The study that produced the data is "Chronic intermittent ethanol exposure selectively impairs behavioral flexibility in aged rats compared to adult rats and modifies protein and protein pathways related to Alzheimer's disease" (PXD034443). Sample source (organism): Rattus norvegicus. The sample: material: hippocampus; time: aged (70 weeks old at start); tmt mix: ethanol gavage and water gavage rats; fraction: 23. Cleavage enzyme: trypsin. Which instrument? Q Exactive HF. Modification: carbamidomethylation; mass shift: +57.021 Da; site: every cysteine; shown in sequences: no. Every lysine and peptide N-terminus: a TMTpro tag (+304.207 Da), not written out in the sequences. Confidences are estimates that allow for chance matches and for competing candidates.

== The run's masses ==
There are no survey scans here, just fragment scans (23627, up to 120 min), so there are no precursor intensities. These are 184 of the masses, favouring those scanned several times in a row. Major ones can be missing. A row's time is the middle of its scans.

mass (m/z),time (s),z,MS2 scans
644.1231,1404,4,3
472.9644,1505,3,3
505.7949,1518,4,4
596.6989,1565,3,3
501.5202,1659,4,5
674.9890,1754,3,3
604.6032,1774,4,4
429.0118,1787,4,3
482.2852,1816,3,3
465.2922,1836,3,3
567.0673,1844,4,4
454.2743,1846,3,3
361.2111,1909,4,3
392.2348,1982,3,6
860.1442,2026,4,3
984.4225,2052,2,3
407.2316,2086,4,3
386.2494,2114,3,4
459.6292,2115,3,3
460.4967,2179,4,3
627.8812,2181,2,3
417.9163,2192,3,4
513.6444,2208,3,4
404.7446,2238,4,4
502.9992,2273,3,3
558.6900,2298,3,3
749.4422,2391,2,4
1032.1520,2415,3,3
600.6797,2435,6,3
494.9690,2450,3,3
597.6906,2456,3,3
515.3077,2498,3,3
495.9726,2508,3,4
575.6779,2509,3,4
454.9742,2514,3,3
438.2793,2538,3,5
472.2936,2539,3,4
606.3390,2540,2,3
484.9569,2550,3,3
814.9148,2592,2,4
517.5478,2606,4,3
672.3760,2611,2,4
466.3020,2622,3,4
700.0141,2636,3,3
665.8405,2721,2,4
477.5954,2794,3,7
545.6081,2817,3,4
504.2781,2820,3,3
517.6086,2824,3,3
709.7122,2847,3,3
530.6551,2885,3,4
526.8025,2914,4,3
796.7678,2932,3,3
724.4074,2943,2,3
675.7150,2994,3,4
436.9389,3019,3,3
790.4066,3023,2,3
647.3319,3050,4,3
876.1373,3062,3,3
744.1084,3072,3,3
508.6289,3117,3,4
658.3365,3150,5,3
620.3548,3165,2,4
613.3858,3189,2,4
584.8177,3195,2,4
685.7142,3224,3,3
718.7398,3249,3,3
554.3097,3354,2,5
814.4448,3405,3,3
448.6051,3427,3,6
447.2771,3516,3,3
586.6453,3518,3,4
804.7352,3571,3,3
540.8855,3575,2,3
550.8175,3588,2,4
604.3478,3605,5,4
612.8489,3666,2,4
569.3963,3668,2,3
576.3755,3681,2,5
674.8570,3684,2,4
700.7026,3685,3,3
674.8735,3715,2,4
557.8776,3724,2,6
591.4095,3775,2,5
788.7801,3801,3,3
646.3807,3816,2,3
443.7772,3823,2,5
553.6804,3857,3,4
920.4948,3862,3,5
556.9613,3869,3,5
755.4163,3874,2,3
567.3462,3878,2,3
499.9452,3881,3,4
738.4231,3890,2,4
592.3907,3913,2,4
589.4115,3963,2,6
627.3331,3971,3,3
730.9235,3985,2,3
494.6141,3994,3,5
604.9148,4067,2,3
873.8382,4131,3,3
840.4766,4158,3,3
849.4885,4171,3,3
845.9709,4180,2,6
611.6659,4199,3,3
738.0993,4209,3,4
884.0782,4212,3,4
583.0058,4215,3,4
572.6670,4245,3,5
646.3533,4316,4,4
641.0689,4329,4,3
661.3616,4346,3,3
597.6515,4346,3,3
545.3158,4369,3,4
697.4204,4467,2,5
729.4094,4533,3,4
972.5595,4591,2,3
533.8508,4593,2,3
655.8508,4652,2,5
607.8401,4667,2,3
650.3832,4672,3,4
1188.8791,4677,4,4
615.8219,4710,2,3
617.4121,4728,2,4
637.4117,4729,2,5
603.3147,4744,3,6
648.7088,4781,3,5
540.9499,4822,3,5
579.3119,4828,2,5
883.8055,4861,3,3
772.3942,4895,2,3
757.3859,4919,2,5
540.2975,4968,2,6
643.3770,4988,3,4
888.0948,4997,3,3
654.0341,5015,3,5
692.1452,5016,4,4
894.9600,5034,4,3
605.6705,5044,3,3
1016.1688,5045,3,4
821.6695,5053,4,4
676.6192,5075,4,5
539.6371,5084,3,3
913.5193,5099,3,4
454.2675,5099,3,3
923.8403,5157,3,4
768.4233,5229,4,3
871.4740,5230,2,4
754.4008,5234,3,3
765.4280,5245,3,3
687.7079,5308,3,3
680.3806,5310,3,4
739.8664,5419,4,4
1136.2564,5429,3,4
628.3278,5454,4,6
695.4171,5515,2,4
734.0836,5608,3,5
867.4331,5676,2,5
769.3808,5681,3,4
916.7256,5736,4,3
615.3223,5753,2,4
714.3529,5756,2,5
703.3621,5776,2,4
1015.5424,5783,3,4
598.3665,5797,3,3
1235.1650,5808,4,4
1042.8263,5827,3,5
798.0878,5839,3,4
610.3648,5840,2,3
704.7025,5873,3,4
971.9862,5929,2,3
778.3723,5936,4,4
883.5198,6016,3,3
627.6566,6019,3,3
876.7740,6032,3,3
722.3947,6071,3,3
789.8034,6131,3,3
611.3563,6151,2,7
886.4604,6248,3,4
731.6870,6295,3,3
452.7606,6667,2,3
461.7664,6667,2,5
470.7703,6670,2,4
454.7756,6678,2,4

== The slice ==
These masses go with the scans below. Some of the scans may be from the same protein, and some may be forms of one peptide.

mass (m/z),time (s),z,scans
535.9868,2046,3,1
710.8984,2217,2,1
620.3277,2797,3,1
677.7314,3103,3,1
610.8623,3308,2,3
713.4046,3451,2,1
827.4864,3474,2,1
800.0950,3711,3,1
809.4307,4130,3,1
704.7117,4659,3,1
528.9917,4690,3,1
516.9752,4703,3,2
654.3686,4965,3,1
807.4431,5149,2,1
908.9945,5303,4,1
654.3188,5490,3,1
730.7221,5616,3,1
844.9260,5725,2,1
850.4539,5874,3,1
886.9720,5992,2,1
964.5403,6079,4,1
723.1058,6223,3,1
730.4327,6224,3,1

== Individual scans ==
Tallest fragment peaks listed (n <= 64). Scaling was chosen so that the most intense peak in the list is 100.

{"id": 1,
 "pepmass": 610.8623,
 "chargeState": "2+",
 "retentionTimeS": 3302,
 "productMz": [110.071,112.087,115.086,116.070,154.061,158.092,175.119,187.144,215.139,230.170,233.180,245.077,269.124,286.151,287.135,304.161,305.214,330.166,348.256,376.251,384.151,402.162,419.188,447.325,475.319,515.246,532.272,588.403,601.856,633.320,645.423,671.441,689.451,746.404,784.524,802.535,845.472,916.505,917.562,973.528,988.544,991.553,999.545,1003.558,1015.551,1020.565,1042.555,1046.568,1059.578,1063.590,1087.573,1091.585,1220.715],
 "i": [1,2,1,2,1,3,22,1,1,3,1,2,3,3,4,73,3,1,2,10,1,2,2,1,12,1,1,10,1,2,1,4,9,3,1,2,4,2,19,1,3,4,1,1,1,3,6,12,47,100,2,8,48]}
Annotation: Imm-R-NH3 112.087, y1-NH3 158.092, y1 175.119, int LT-CO 187.144, int LT 215.139, int DE 245.077, y2-H2O 286.151, y2-NH3 287.135, y2 304.161, cleaved tag 305.214, int TLD 330.166, a1 348.256, b1 376.251, y3-NH3 402.162, y3 419.188, a2 447.325, b2 475.319, y4-NH3 515.246, y4 532.272, b3 588.403, precursor-H2O²⁺ 601.856, y5 633.320, b4-H2O 671.441, b4 689.451, y6 746.404, b5-H2O 784.524, b5 802.535, y7 845.472, b6 917.562, precursor 1220.715
Match: AVLTLDER (very strong, 99%)
Source protein: Alpha-1-antiproteinase (Serpina1, P17475)

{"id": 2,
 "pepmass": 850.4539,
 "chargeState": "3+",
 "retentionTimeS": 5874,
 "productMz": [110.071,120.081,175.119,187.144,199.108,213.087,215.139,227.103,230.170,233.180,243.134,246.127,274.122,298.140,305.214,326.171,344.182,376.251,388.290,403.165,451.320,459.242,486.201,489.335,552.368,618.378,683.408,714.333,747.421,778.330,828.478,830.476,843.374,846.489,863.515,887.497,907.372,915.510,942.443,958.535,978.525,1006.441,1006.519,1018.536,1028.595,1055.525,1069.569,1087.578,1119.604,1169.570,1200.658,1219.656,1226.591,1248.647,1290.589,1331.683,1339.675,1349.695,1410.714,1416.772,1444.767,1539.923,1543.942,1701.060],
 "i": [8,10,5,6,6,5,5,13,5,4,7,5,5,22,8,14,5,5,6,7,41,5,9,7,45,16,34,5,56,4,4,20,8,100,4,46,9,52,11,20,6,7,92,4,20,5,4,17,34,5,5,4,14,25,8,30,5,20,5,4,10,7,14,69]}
Annotation: Imm-F 120.081, int TI-CO 187.144, int TI 215.139, int LE 243.134, int CI-CO 246.127, int CI 274.122, cleaved tag 305.214, int IET-H2O 326.171, int IET 344.182, b1 376.251, int CIE 403.165, y1 451.320, b2 489.335, y2 552.368, b3 618.378, y3 683.408, b4 747.421, b5-H2O 828.478, y4 830.476, b5 846.489, y5 887.497, y6 958.535, a6 978.525, b6 1006.519, y7-H2O 1069.569, y7 1087.578, b7 1119.604, y8 1200.658, b8 1248.647, b9-H2O 1331.683, b9 1349.695, b10-H2O 1444.767
Match: ALEEVCIETIEAGFMTK (very strong, 99%)
Source protein: Isocitrate dehydrogenase [NADP] cytoplasmic (Idh1, P41562)

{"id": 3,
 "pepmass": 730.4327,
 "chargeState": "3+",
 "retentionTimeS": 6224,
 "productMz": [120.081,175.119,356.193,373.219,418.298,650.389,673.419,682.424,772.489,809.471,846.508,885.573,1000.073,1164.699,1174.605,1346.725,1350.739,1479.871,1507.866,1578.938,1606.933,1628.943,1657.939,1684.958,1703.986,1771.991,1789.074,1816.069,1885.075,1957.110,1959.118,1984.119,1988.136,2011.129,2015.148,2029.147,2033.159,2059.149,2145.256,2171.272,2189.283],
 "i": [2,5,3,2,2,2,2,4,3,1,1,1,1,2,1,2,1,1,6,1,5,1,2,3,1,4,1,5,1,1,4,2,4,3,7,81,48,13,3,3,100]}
Annotation: y1 175.119, y3-NH3 356.193, y3 373.219, b1 418.298, b4 673.419, y6 682.424, b5 772.489, b6 885.573, y11-NH3 1174.605, a12 1479.871, b12 1507.866, a13 1578.938, b13 1606.933, y16 1684.958, b14 1703.986, y17 1771.991, precursor 2189.283
Match: LSPAVLLSGLTEVPIPTR + a sodium ion in place of a proton (+21.982 Da) (site open) (weak, 40%)
Source protein: Electroneutral sodium bicarbonate exchanger 1 (Slc4a8, Q6RVG2), if the peptide is right

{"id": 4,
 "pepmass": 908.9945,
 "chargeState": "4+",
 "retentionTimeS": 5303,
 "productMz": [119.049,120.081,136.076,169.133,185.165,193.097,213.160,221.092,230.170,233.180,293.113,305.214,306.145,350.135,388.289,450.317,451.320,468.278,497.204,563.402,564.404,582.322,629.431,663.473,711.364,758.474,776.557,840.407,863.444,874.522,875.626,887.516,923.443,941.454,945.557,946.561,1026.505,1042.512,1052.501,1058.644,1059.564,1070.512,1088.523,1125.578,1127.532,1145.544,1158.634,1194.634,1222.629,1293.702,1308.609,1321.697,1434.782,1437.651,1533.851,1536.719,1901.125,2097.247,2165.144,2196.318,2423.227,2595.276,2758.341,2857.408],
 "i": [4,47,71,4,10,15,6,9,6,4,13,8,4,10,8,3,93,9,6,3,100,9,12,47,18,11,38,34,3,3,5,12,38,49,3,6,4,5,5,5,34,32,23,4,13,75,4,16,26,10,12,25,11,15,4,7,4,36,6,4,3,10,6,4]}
Annotation: Imm-F 120.081, Imm-Y 136.076, int VL-CO 185.165, int GY-CO 193.097, int VL 213.160, int GY 221.092, int YE 293.113, cleaved tag 305.214, int TFG 306.145, int GYE 350.135, y1 451.320, b1 468.278, int FGYE 497.204, y2 564.404, b2 582.322, int PVK 629.431, y3 663.473, b3 711.364, int PVKE 758.474, y4 776.557, b4 840.407, y5 875.626, int PVKEE 887.516, b5-H2O 923.443, b5 941.454, b6-H2O 1070.512, b6 1088.523, b7-H2O 1127.532, b7 1145.544, b8 1308.609, b9 1437.651, b10 1536.719, y11 1901.125, y13 2097.247, b13 2165.144, y14 2196.318, b15 2423.227, b17 2595.276, b18 2758.341, b19 2857.408
Match: YNEETFGYEVPVKEEGDYVLVLK (very strong, 99%)
Source protein: Malectin (Mlec, Q5FVQ4)

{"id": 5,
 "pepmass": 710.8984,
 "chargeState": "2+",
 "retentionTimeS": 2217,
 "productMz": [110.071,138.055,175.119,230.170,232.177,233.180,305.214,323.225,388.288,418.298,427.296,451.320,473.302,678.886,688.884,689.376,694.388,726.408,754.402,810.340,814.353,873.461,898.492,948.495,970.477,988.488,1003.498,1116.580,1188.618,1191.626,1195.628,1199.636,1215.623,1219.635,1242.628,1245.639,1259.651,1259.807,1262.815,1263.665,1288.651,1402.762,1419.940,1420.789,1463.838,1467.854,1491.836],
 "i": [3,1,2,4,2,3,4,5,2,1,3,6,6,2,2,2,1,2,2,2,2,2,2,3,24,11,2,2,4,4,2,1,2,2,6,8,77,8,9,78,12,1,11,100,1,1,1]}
Annotation: cleaved tag 305.214, b1 418.298, y1 451.320, a4 726.408, b4 754.402, b6 970.477, y6 1003.498, precursor 1420.789
Match: IGQETDK with a sodium ion in place of a proton (+21.982 Da); the site is not settled (very weak, 25%)
Source protein: Nck-associated protein 1 (Nckap1, P55161), if the peptide is right

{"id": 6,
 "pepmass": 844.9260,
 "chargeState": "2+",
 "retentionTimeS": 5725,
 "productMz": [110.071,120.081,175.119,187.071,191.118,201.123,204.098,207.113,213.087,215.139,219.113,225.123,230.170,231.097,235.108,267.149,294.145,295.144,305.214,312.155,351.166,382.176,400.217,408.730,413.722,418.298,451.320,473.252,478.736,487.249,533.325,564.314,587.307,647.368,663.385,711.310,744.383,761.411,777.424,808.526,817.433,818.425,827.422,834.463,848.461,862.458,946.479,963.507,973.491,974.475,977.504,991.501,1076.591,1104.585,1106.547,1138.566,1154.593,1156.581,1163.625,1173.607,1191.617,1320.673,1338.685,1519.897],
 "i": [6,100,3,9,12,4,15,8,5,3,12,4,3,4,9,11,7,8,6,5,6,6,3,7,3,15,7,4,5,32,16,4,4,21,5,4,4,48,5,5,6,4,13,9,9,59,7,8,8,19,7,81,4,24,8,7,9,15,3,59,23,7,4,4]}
Annotation: Imm-F 120.081, y2-NH3 187.071, int FA-CO 191.118, int LS 201.123, y2 204.098, int SF-CO 207.113, int TE-H2O 213.087, int FA 219.113, int TE 231.097, int SF 235.108, int FF-CO 267.149, int FF 295.144, cleaved tag 305.214, y3 351.166, int SFF 382.176, b1 418.298, b2 533.325, b3 647.368, b4-NH3 744.383, b4 761.411, a5 834.463, b5 862.458, a6 963.507, b6-H2O 973.491, b6-NH3 974.475, b6 991.501, a7 1076.591, b7 1104.585, a8 1163.625, b8-H2O 1173.607, b8 1191.617, b9-H2O 1320.673, b9 1338.685
Match: LDNNTELSFFAN (very strong, 99%)
Source protein: Isocitrate dehydrogenase [NADP] cytoplasmic (Idh1, P41562)

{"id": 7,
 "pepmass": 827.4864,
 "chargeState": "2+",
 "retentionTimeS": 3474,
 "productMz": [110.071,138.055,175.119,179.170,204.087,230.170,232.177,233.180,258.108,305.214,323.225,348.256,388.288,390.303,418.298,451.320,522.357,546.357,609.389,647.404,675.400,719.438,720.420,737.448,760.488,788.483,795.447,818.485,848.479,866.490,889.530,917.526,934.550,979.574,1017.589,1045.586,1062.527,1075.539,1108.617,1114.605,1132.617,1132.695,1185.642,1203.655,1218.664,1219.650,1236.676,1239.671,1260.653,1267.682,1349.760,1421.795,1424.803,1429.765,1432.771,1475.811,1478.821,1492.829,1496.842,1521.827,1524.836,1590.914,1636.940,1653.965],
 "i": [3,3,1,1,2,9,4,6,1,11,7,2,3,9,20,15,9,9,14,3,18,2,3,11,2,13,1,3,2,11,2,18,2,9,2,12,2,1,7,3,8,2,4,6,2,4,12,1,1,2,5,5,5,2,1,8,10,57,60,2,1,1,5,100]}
Annotation: int QE 258.108, cleaved tag 305.214, a1 390.303, b1 418.298, y1 451.320, y2 522.357, b2 546.357, y3 609.389, a3 647.404, b3 675.400, y4-H2O 719.438, y4-NH3 720.420, y4 737.448, a4 760.488, b4 788.483, precursor-H2O²⁺ 818.485, y5-H2O 848.479, y5 866.490, a5 889.530, b5 917.526, y6 979.574, a6 1017.589, b6 1045.586, y7 1108.617, b7-H2O 1114.605, b7 1132.617, b8-H2O 1185.642, b8 1203.655, y8-H2O 1218.664, y8-NH3 1219.650, y8 1236.676, precursor 1653.965
Match: IQELEQSAK (very strong, 99%)
Source protein: Vesicle transport protein SEC20 (Bnip1, Q8VHI8)

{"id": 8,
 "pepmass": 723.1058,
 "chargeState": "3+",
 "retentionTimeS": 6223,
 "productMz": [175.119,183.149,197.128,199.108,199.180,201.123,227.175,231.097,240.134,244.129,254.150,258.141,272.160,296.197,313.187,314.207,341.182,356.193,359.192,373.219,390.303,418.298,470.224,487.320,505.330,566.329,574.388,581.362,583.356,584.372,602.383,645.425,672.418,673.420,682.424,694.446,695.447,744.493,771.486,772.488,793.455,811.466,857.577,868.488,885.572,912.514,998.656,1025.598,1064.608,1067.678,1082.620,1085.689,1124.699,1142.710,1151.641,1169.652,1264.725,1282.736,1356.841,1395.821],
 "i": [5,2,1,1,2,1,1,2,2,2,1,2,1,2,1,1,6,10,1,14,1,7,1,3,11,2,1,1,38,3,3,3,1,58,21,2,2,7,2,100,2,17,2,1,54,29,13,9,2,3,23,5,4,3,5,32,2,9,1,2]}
Annotation: y1 175.119, int VP 197.128, int PT 199.108, int LL-CO 199.180, int LS 201.123, int LL 227.175, int TE 231.097, int GLT-H2O 254.150, int GLT 272.160, int LLS-H2O 296.197, int LLS 314.207, y3-NH3 356.193, int SGLT 359.192, y3 373.219, a1 390.303, b1 418.298, b2-H2O 487.320, b2 505.330, y5-NH3 566.329, a3 574.388, int PAVLLS 581.362, y5 583.356, b3-H2O 584.372, b3 602.383, a4 645.425, b4 673.420, y6 682.424, a5 744.493, b5 772.488, y7-H2O 793.455, y7 811.466, a6 857.577, b6 885.572, y8 912.514, b7 998.656, y9 1025.598, y10-H2O 1064.608, b8-H2O 1067.678, y10 1082.620, b8 1085.689, b9-H2O 1124.699, b9 1142.710, y11-H2O 1151.641, y11 1169.652, y12-H2O 1264.725, y12 1282.736, b11 1356.841, y13 1395.821
Match: LSPAVLLSGLTEVPIPTR (very strong, 99%)
Source protein: Electroneutral sodium bicarbonate exchanger 1 (Slc4a8, Q6RVG2)

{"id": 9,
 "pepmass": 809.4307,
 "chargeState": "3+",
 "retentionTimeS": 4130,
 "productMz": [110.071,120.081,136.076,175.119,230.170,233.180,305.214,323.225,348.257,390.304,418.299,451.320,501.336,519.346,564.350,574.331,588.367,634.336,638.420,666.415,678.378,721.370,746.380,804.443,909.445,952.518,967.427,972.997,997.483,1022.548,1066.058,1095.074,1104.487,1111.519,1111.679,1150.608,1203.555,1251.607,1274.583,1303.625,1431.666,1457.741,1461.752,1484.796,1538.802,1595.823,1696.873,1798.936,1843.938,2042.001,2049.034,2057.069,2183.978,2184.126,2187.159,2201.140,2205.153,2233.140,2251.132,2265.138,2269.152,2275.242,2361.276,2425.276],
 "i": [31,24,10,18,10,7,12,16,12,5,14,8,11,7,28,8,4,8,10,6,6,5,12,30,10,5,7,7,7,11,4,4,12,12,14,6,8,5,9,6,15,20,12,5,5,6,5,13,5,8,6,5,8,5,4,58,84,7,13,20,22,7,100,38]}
Annotation: Imm-F 120.081, Imm-Y 136.076, y1 175.119, cleaved tag 305.214, a1 390.304, b1 418.299, b2-H2O 501.336, b2 519.346, y4 564.350, a3 638.420, b3 666.415, y8²⁺ 678.378, y6 1111.679, b8-CH4SO 1251.607, y9 1484.796, y10-H2O 1595.823, y11-CH4SO 1696.873, b10-CH4SO 1798.936, y12-CH4SO 1843.938
Match: LTFM(ox)EEEDKDLYIR (very strong, 99%)
Source protein: Dipeptidyl peptidase 3 (Dpp3, O55096)

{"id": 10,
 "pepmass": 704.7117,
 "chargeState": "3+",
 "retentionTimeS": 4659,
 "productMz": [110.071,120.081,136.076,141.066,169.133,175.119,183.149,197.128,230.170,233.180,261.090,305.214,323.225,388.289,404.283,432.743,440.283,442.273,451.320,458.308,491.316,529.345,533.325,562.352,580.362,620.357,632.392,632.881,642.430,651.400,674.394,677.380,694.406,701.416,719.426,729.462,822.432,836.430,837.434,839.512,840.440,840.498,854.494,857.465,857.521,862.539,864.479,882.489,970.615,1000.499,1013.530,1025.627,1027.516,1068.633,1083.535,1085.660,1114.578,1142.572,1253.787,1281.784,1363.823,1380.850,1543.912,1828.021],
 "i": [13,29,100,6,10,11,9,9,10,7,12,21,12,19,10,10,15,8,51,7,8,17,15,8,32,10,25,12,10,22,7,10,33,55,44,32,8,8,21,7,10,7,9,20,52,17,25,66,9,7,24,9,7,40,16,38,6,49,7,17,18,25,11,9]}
Annotation: Imm-Y 136.076, int ME 261.090, cleaved tag 305.214, b1 404.283, y1 451.320, b2 533.325, y2-H2O 562.352, y2 580.362, b3 632.392, y3-NH3 677.380, y3 694.406, b4-H2O 701.416, b4 719.426, y4-NH3 840.440, a5 854.494, y4 857.465, b5-H2O 864.479, b5 882.489, b6 1013.530, a7 1114.578, b7 1142.572
Match: VEVSYMEIYNEK (very strong, 99%)
Source protein: Kinesin family member 13B (Kif13b, A0ABK0LK29)

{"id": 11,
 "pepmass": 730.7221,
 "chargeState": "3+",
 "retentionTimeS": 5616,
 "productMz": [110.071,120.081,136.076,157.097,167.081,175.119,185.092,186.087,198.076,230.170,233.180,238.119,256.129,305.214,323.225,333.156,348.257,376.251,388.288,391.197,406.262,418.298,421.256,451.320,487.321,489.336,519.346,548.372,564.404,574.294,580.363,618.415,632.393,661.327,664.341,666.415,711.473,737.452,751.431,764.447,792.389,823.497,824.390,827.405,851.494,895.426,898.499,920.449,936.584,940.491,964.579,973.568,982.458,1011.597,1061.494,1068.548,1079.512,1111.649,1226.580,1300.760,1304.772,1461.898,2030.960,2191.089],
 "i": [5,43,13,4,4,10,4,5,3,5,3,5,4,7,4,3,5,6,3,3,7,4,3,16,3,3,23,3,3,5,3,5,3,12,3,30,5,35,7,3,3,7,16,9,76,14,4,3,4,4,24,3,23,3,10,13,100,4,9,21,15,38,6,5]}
Annotation: Imm-F 120.081, Imm-Y 136.076, int GV 157.097, int PS-H2O 167.081, y1 175.119, int PS 185.092, int AN 186.087, int PSA-H2O 238.119, int PSA 256.129, cleaved tag 305.214, int FAN 333.156, b1 406.262, b2 519.346, y5 574.294, y6 661.327, b3 666.415, b4 737.452, a5 823.497, y7 824.390, y15-H2O²⁺ 827.405, b5 851.494, y8 895.426, a6 936.584, b6 964.579, y9 982.458, y10-H2O 1061.494, y10 1079.512, b7 1111.649, y11 1226.580
Match: TIFANLFPSAYSGVNER (very strong, 99%)
Source protein: Nucleoside diphosphate kinase (Nme3, A6HCY6)

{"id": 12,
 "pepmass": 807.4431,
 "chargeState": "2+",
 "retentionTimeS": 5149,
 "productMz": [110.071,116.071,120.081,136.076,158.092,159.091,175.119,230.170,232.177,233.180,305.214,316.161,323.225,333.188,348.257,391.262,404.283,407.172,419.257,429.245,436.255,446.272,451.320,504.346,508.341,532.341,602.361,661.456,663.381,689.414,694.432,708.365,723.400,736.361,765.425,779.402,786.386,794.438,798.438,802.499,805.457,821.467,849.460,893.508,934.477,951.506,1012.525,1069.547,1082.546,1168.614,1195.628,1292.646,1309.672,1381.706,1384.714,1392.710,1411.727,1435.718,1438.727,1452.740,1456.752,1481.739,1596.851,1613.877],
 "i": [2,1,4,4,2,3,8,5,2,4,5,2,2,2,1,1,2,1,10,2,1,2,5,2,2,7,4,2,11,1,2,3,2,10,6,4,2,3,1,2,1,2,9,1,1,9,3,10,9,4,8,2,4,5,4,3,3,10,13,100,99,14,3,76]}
Annotation: Imm-Y 136.076, y1-NH3 158.092, Imm-W 159.091, y1 175.119, cleaved tag 305.214, y3-NH3 316.161, y3 333.188, a1 391.262, int WYG 407.172, b1 419.257, y4-NH3 429.245, y4 446.272, a2 504.346, b2 532.341, y6 602.361, b3 663.381, y7 765.425, precursor-H2O²⁺ 798.438, a4 821.467, b4 849.460, y8-NH3 934.477, y8 951.506, b5 1012.525, b6 1069.547, y9 1082.546, b7 1168.614, y10 1195.628, precursor 1613.877
Match: NLMWYGVLGTR (very strong, 99%)
Source protein: Diacylglycerol kinase (Dgkh, D3ZSZ6)

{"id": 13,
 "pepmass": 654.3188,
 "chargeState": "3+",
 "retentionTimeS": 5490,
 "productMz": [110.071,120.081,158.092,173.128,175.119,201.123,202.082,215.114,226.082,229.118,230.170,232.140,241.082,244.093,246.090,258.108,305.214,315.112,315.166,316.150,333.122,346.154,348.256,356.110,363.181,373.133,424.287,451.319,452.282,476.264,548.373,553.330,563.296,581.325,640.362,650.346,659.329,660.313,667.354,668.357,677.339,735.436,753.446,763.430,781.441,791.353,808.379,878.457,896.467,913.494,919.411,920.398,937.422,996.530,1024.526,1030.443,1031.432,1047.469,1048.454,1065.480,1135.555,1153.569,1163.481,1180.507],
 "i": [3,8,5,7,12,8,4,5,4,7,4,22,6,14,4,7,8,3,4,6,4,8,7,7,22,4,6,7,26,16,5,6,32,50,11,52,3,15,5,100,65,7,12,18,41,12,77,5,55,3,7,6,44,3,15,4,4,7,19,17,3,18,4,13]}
Annotation: Imm-F 120.081, y1-NH3 158.092, int SL-CO 173.128, y1 175.119, int SL 201.123, int NS 202.082, y2-NH3 215.114, int LD 229.118, y2 232.140, int DQ 244.093, int MN 246.090, int QE 258.108, cleaved tag 305.214, int MNS-H2O 315.112, int NSL 315.166, int SLD 316.150, int MNS 333.122, y3-NH3 346.154, y3 363.181, int DQE 373.133, a1 424.287, b1 452.282, y4 476.264, a2 553.330, y5 563.296, b2 581.325, a3 640.362, b3-H2O 650.346, y6-H2O 659.329, y6-NH3 660.313, b3 668.357, y6 677.339, a4 753.446, b4-H2O 763.430, b4 781.441, y7-NH3 791.353, y7 808.379, b5-H2O 878.457, b5 896.467, y8-H2O 919.411, y8-NH3 920.398, y8 937.422, a6 996.530, b6 1024.526, y9-H2O 1047.469, y9-NH3 1048.454, y9 1065.480, b7-H2O 1135.555, b7 1153.569, y10-NH3 1163.481, y10 1180.507
Match: FESLDQEMNSLMGR (very strong, 99%)
Source protein: Spectrin, beta, non-erythrocytic 4 (Sptbn4, A0A0G2K677)

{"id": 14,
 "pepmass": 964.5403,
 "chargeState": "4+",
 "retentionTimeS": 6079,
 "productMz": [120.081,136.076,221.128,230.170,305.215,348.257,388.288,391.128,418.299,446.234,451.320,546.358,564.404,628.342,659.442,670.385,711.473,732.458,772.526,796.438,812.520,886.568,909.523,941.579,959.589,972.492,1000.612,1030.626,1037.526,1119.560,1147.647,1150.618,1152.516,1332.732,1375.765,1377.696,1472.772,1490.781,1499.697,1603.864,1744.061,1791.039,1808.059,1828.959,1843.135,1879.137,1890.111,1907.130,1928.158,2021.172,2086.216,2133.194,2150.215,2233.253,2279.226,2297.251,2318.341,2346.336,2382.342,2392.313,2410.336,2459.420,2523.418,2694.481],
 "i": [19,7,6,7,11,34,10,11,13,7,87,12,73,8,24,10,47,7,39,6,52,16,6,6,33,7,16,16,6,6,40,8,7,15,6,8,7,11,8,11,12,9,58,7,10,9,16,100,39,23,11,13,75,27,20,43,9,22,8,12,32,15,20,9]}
Annotation: Imm-F 120.081, cleaved tag 305.215, int NEM(ox) 391.128, b1 418.299, y1 451.320, b2 546.358, y2 564.404, b3 659.442, y3 711.473, b4 772.526, y4 812.520, b5 886.568, y5-H2O 941.579, y5 959.589, b6 1000.612, y6 1030.626, b7 1147.647, y10 1332.732, b9 1375.765, b10-CH4SO 1744.061, b10-NH3 1791.039, b10 1808.059, b11-CH4SO 1843.135, a11 1879.137, b11-NH3 1890.111, b11 1907.130, b12 2021.172, b13-CH4SO 2086.216, b13-NH3 2133.194, b13 2150.215, b14-CH4SO 2233.253, b14-H2O 2279.226, b14 2297.251, b15-CH4SO 2346.336, a15 2382.342, b15-H2O 2392.313, b15 2410.336, b16-CH4SO 2459.420, b16 2523.418, b19 2694.481
Match: IQLINNM(ox)LDKVNEM(ox)IIGGGMAFTFLK (very strong, 99%)
Source protein: Phosphoglycerate kinase 1 (Pgk1, P16617)

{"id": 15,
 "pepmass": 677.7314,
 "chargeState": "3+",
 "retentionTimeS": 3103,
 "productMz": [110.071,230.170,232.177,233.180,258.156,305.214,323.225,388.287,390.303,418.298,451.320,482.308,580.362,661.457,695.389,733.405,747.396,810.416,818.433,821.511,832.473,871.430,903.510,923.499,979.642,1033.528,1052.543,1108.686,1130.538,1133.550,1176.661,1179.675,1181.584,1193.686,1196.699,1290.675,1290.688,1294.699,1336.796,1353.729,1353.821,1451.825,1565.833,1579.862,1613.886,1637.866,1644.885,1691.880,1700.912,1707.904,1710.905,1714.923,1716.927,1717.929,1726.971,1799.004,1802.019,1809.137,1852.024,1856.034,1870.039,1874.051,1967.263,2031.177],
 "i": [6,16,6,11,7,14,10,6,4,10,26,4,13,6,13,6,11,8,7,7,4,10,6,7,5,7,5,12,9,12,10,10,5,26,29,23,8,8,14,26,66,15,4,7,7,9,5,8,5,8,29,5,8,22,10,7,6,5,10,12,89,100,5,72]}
Annotation: cleaved tag 305.214, a1 390.303, b1 418.298, y1 451.320, y2 580.362, y3 695.389, y4 810.416, y5 923.499, b3 979.642, y6 1052.543, b4 1108.686, y7 1181.584, b6 1336.796, b7 1451.825, y8 1613.886, precursor 2031.177
Match: LKEELDDEK (very strong, 99%)
Source protein: Similar to thyroid hormone receptor interactor 11 (LOC314393, A6JEJ2)

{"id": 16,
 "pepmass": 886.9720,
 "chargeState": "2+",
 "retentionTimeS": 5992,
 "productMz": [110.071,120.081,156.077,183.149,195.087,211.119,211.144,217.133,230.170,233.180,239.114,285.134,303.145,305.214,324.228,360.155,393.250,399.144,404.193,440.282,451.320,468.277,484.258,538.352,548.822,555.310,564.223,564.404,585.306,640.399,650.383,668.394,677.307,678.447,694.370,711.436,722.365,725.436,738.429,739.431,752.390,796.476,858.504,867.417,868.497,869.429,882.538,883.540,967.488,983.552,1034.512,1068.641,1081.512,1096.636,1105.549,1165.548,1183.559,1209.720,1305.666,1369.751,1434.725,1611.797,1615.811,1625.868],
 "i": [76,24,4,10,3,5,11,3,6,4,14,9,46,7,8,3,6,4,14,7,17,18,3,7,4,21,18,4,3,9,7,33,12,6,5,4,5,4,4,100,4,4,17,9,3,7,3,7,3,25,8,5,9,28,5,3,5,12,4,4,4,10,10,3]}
Annotation: Imm-H 110.071, Imm-F 120.081, int PL-CO 183.149, int TH-CO 211.119, int PL 211.144, int TH 239.114, y2-H2O 285.134, y2 303.145, cleaved tag 305.214, int PLL 324.228, int CTH 399.144, y3 404.193, a1 440.282, b1 468.277, int PLLC 484.258, b2 555.310, y4 564.223, int PLLCT 585.306, a3 640.399, b3-H2O 650.383, b3 668.394, y5 677.307, a4 711.436, int PLLCTH 722.365, b4 739.431, y7-H2O 869.429, b6 983.552, y8 1034.512, a7 1068.641, b7 1096.636, y9 1105.549, b8 1209.720, y11 1305.666, b9 1369.751
Match: YSIAFPLLCTHF (very strong, 99%)
Source protein: Nck-associated protein 1 (Nckap1, P55161)

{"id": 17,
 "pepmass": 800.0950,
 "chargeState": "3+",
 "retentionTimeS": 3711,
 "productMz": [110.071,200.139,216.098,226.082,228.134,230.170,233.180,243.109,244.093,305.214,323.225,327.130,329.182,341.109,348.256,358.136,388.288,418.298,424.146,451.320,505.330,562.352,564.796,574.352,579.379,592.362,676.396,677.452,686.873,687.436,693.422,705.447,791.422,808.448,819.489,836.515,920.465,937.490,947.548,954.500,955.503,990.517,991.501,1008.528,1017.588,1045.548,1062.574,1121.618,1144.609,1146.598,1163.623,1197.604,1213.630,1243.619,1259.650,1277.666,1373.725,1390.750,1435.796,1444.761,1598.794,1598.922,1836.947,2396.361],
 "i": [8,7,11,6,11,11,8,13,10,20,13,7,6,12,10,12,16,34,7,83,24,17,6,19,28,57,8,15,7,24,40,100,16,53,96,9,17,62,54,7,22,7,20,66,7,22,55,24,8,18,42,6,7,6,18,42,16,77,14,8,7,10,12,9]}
Annotation: int LN-CO 200.139, int TN 216.098, int LN 228.134, int NQ 243.109, int QD 244.093, cleaved tag 305.214, int TNL 329.182, int NQD 358.136, b1 418.298, y1 451.320, b2 505.330, y2-NH3 562.352, b3-H2O 574.352, y2 579.379, b3 592.362, y3-NH3 676.396, a4 677.452, b4-H2O 687.436, y3 693.422, b4 705.447, y4-NH3 791.422, y4 808.448, b5 819.489, y5-NH3 920.465, y5 937.490, b6 947.548, y6-H2O 990.517, y6-NH3 991.501, y6 1008.528, b7-NH3 1045.548, b7 1062.574, y7 1121.618, b8-NH3 1146.598, b8 1163.623, b9-H2O 1259.650, b9 1277.666, b10-NH3 1373.725, b10 1390.750, b11-NH3 1444.761
Match: LSSLNQDTNLAEDNQK (very strong, 99%)
Source protein: Similar to thyroid hormone receptor interactor 11 (LOC314393, A6JEJ2)

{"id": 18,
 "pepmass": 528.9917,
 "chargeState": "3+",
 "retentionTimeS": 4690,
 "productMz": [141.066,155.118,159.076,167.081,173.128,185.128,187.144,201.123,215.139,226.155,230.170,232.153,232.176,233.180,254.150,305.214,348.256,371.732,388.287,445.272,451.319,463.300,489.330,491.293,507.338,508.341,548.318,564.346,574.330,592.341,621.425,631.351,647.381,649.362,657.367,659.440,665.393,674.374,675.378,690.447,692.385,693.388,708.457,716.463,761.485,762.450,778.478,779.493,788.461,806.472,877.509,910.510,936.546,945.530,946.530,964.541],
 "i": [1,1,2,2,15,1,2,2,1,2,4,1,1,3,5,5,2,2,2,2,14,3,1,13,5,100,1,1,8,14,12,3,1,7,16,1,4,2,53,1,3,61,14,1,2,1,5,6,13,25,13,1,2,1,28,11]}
Annotation: int AS-H2O 141.066, int AS 159.076, int SI-CO 173.128, int LA 185.128, int TL-CO 187.144, int SI 201.123, int TL 215.139, cleaved tag 305.214, y1 451.319, a1 463.300, b1 491.293, y2 508.341, a2 564.346, b2-H2O 574.330, b2 592.341, y3 621.425, a3 665.393, b3-H2O 675.378, y4-H2O 690.447, b3 693.388, y4 708.457, y5-H2O 761.485, a4 778.478, y5 779.493, b4-H2O 788.461, b4 806.472, b5 877.509, a6 936.546, b6-H2O 946.530, b6 964.541
Match: WTTLASIGK (very strong, 99%)
Source protein: Diacylglycerol kinase (Dgkh, D3ZSZ6)

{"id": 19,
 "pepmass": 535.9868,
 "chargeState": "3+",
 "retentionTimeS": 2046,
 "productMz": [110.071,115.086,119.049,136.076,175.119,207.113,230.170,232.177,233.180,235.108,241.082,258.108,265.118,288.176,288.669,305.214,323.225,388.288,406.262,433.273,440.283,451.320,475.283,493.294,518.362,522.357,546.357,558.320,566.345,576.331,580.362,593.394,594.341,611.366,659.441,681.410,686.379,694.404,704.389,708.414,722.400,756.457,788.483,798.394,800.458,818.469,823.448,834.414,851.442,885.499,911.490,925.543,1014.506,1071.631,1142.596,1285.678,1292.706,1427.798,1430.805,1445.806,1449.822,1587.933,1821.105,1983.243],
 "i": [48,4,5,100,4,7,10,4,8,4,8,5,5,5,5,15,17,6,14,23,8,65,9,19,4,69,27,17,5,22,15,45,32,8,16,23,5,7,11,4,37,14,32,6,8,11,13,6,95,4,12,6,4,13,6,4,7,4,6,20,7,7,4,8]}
Annotation: Imm-H 110.071, cleaved tag 305.214, b1 433.273, y1 451.320, a2 518.362, b2 546.357, y2 580.362, b3 659.441, y3 681.410, b4 788.483, y4-H2O 800.458, y4 818.469, b5 925.543
Match: QIIEHTEK (very strong, 99%)
Source protein: a variant or close relative of Diacylglycerol kinase (Dgkh, D3ZSZ6)

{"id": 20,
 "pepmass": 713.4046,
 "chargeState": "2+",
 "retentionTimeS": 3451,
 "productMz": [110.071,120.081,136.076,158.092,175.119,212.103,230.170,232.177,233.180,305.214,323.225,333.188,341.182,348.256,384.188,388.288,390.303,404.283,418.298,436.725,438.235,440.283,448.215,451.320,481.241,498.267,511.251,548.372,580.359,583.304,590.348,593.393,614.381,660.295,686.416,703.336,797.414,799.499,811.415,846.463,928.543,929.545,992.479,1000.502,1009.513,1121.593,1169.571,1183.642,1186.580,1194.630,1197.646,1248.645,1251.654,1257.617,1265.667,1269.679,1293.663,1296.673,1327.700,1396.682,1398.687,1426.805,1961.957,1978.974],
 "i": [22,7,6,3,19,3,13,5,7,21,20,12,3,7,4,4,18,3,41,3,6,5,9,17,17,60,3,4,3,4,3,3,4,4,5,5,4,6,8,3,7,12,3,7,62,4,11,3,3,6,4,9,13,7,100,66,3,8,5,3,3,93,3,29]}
Annotation: y1-NH3 158.092, y1 175.119, cleaved tag 305.214, y3-NH3 384.188, a1 390.303, b1 418.298, y4-NH3 481.241, y4 498.267, int PNGLE 511.251, b4 686.416, y7 797.414, b5 799.499, b6 928.543
Match: LPNGLEPPER (very strong, 99%)
Source protein: Spectrin, beta, non-erythrocytic 4 (Sptbn4, A0A0G2K677)
Apparently also in the isolation window: YDLDFKSPDDASR (3+, m/z 713.04): y3 333.188, y4 448.215, b2 583.304, y6 660.295, b4 811.415

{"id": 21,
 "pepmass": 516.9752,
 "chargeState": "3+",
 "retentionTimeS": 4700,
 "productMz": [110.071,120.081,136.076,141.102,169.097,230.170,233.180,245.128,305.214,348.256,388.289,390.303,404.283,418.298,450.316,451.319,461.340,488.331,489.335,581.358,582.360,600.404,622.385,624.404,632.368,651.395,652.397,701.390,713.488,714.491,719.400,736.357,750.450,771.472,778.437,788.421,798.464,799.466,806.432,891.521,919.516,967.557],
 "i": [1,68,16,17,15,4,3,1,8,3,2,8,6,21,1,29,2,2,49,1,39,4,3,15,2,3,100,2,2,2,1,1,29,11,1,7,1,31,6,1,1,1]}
Annotation: Imm-F 120.081, Imm-Y 136.076, int PA-CO 141.102, int PA 169.097, int FP 245.128, cleaved tag 305.214, a1 390.303, b1 418.298, y1 451.319, a2 461.340, b2 489.335, y2 582.360, a3 624.404, b3 652.397, y4 750.450, a4 771.472, b4 799.466, b6 967.557
Match: IAYFPAMK (very strong, 99%)
Source protein: Nck-associated protein 1 (Nckap1, P55161)

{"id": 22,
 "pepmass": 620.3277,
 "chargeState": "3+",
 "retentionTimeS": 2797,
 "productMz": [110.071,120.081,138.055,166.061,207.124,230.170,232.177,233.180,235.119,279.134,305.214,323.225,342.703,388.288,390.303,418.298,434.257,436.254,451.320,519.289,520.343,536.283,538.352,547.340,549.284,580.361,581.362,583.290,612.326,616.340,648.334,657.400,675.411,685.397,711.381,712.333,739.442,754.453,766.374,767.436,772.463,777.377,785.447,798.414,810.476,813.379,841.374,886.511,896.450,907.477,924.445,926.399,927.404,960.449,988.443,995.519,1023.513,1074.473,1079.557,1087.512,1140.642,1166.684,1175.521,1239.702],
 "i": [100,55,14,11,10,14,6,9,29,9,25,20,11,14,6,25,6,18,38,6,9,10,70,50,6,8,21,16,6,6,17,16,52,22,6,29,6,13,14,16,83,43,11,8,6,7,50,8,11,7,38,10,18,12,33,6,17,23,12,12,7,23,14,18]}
Annotation: Imm-H 110.071, Imm-F 120.081, int PH-CO 207.124, int PH 235.119, cleaved tag 305.214, b1 436.254, y1 451.320, b2-CH4SO 519.289, y2-H2O 520.343, y2 538.352, b2 583.290, b3-CH4SO 648.334, y3-H2O 657.400, y3 675.411, b3 712.333, y4-H2O 754.453, y4 772.463, b4-CH4SO 777.377, a4 813.379, b4 841.374, b5-CH4SO 924.445, a5 960.449, b5 988.443, b6-CH4SO 1023.513, b6 1087.512
Match: MM(ox)EEFVPHSK (very strong, 98%)
Source protein: Nck-associated protein 1 (Nckap1, P55161)

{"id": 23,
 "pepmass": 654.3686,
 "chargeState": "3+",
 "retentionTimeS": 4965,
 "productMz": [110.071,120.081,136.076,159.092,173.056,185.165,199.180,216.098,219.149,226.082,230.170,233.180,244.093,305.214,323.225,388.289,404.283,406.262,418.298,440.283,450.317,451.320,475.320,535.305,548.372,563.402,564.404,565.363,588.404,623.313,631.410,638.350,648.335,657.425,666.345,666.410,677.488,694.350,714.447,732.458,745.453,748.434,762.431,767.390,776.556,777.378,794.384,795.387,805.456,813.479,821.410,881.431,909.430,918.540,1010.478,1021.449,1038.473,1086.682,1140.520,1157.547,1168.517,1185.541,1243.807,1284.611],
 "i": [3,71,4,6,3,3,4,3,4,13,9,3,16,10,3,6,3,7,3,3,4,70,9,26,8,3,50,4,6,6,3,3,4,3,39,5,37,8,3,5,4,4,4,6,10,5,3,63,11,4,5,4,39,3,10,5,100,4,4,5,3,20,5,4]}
Annotation: Imm-F 120.081, int EN-CO 216.098, int EN-H2O 226.082, int EN 244.093, cleaved tag 305.214, b1 406.262, y1 451.320, b2 535.305, y2 564.404, a3 638.350, b3-H2O 648.335, b3 666.345, y3 677.488, a4 767.390, y4 776.556, b4-H2O 777.378, b4 795.387, a5 881.431, b5 909.430, a6 1010.478, b6-NH3 1021.449, b6 1038.473, a7 1157.547, b7-NH3 1168.517, b7 1185.541, b8 1284.611
Match: TEMENEFVLIK (very strong, 99%)
Source protein: Keratin, type II cytoskeletal 8 (Krt8, Q10758) (or a close relative)

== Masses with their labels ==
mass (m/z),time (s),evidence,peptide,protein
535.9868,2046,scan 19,QIIEHTEK,a variant or close relative of Dgkh
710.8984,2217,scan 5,IGQETDK with a sodium ion in place of a proton (+21.982 Da) (unlocalised) (only a guess),"Nckap1, if the peptide is right"
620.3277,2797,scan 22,MM(ox)EEFVPHSK,Nckap1
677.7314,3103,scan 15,LKEELDDEK,Similar to thyroid hormone receptor interactor 11 (A6JEJ2)
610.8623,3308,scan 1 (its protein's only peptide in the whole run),AVLTLDER,Serpina1 (rests on one peptide)
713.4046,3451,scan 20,LPNGLEPPER,Sptbn4
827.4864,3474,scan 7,IQELEQSAK,Bnip1
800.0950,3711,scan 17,LSSLNQDTNLAEDNQK,Similar to thyroid hormone receptor interactor 11 (A6JEJ2)
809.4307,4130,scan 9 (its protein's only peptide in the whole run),LTFM(ox)EEEDKDLYIR,Dpp3 (rests on one peptide)
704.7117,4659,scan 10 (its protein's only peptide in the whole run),VEVSYMEIYNEK,Kif13b (rests on one peptide)
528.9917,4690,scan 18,WTTLASIGK,Dgkh
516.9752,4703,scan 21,IAYFPAMK,Nckap1
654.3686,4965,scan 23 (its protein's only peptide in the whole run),TEMENEFVLIK,Krt8 (or a close relative) (rests on one peptide)
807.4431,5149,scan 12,NLMWYGVLGTR,Dgkh
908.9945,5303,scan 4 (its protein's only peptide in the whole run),YNEETFGYEVPVKEEGDYVLVLK,Mlec (rests on one peptide)
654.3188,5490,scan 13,FESLDQEMNSLMGR,Sptbn4
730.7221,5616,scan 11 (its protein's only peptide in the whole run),TIFANLFPSAYSGVNER,Nme3 (rests on one peptide)
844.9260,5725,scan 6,LDNNTELSFFAN,Idh1
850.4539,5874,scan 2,ALEEVCIETIEAGFMTK,Idh1
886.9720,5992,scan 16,YSIAFPLLCTHF,Nckap1
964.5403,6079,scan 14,IQLINNM(ox)LDKVNEM(ox)IIGGGMAFTFLK,Pgk1
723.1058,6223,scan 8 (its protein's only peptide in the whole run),LSPAVLLSGLTEVPIPTR,Slc4a8 (rests on one peptide)
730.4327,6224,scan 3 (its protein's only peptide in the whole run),LSPAVLLSGLTEVPIPTR + a sodium ion in place of a proton (+21.982 Da) (site open) (only a guess),"Slc4a8, if the peptide is right (rests on one peptide)"

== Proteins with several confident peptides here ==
- Scans 2 and 6: 2 peptides of Isocitrate dehydrogenase [NADP] cytoplasmic (Idh1, P41562). These scans cover residues 346-374 of its 414 residues.
- Scans 12, 18 and 19: 3 peptides of Diacylglycerol kinase (Dgkh, D3ZSZ6) or of its close relatives.
- Scans 13 and 20: 2 peptides of Spectrin, beta, non-erythrocytic 4 (Sptbn4, A0A0G2K677). These scans cover residues 967-980 and 2401-2410 of its 2609 residues.
- Scans 15 and 17: 2 peptides of Similar to thyroid hormone receptor interactor 11 (LOC314393, A6JEJ2). These scans cover residues 372-387 and 500-508 of its 1836 residues.
- Scans 16, 21 and 22: 3 peptides of Nck-associated protein 1 (Nckap1, P55161). These scans cover residues 192-201, 565-576 and 805-812 of its 1128 residues. Scan 5 may belong here too.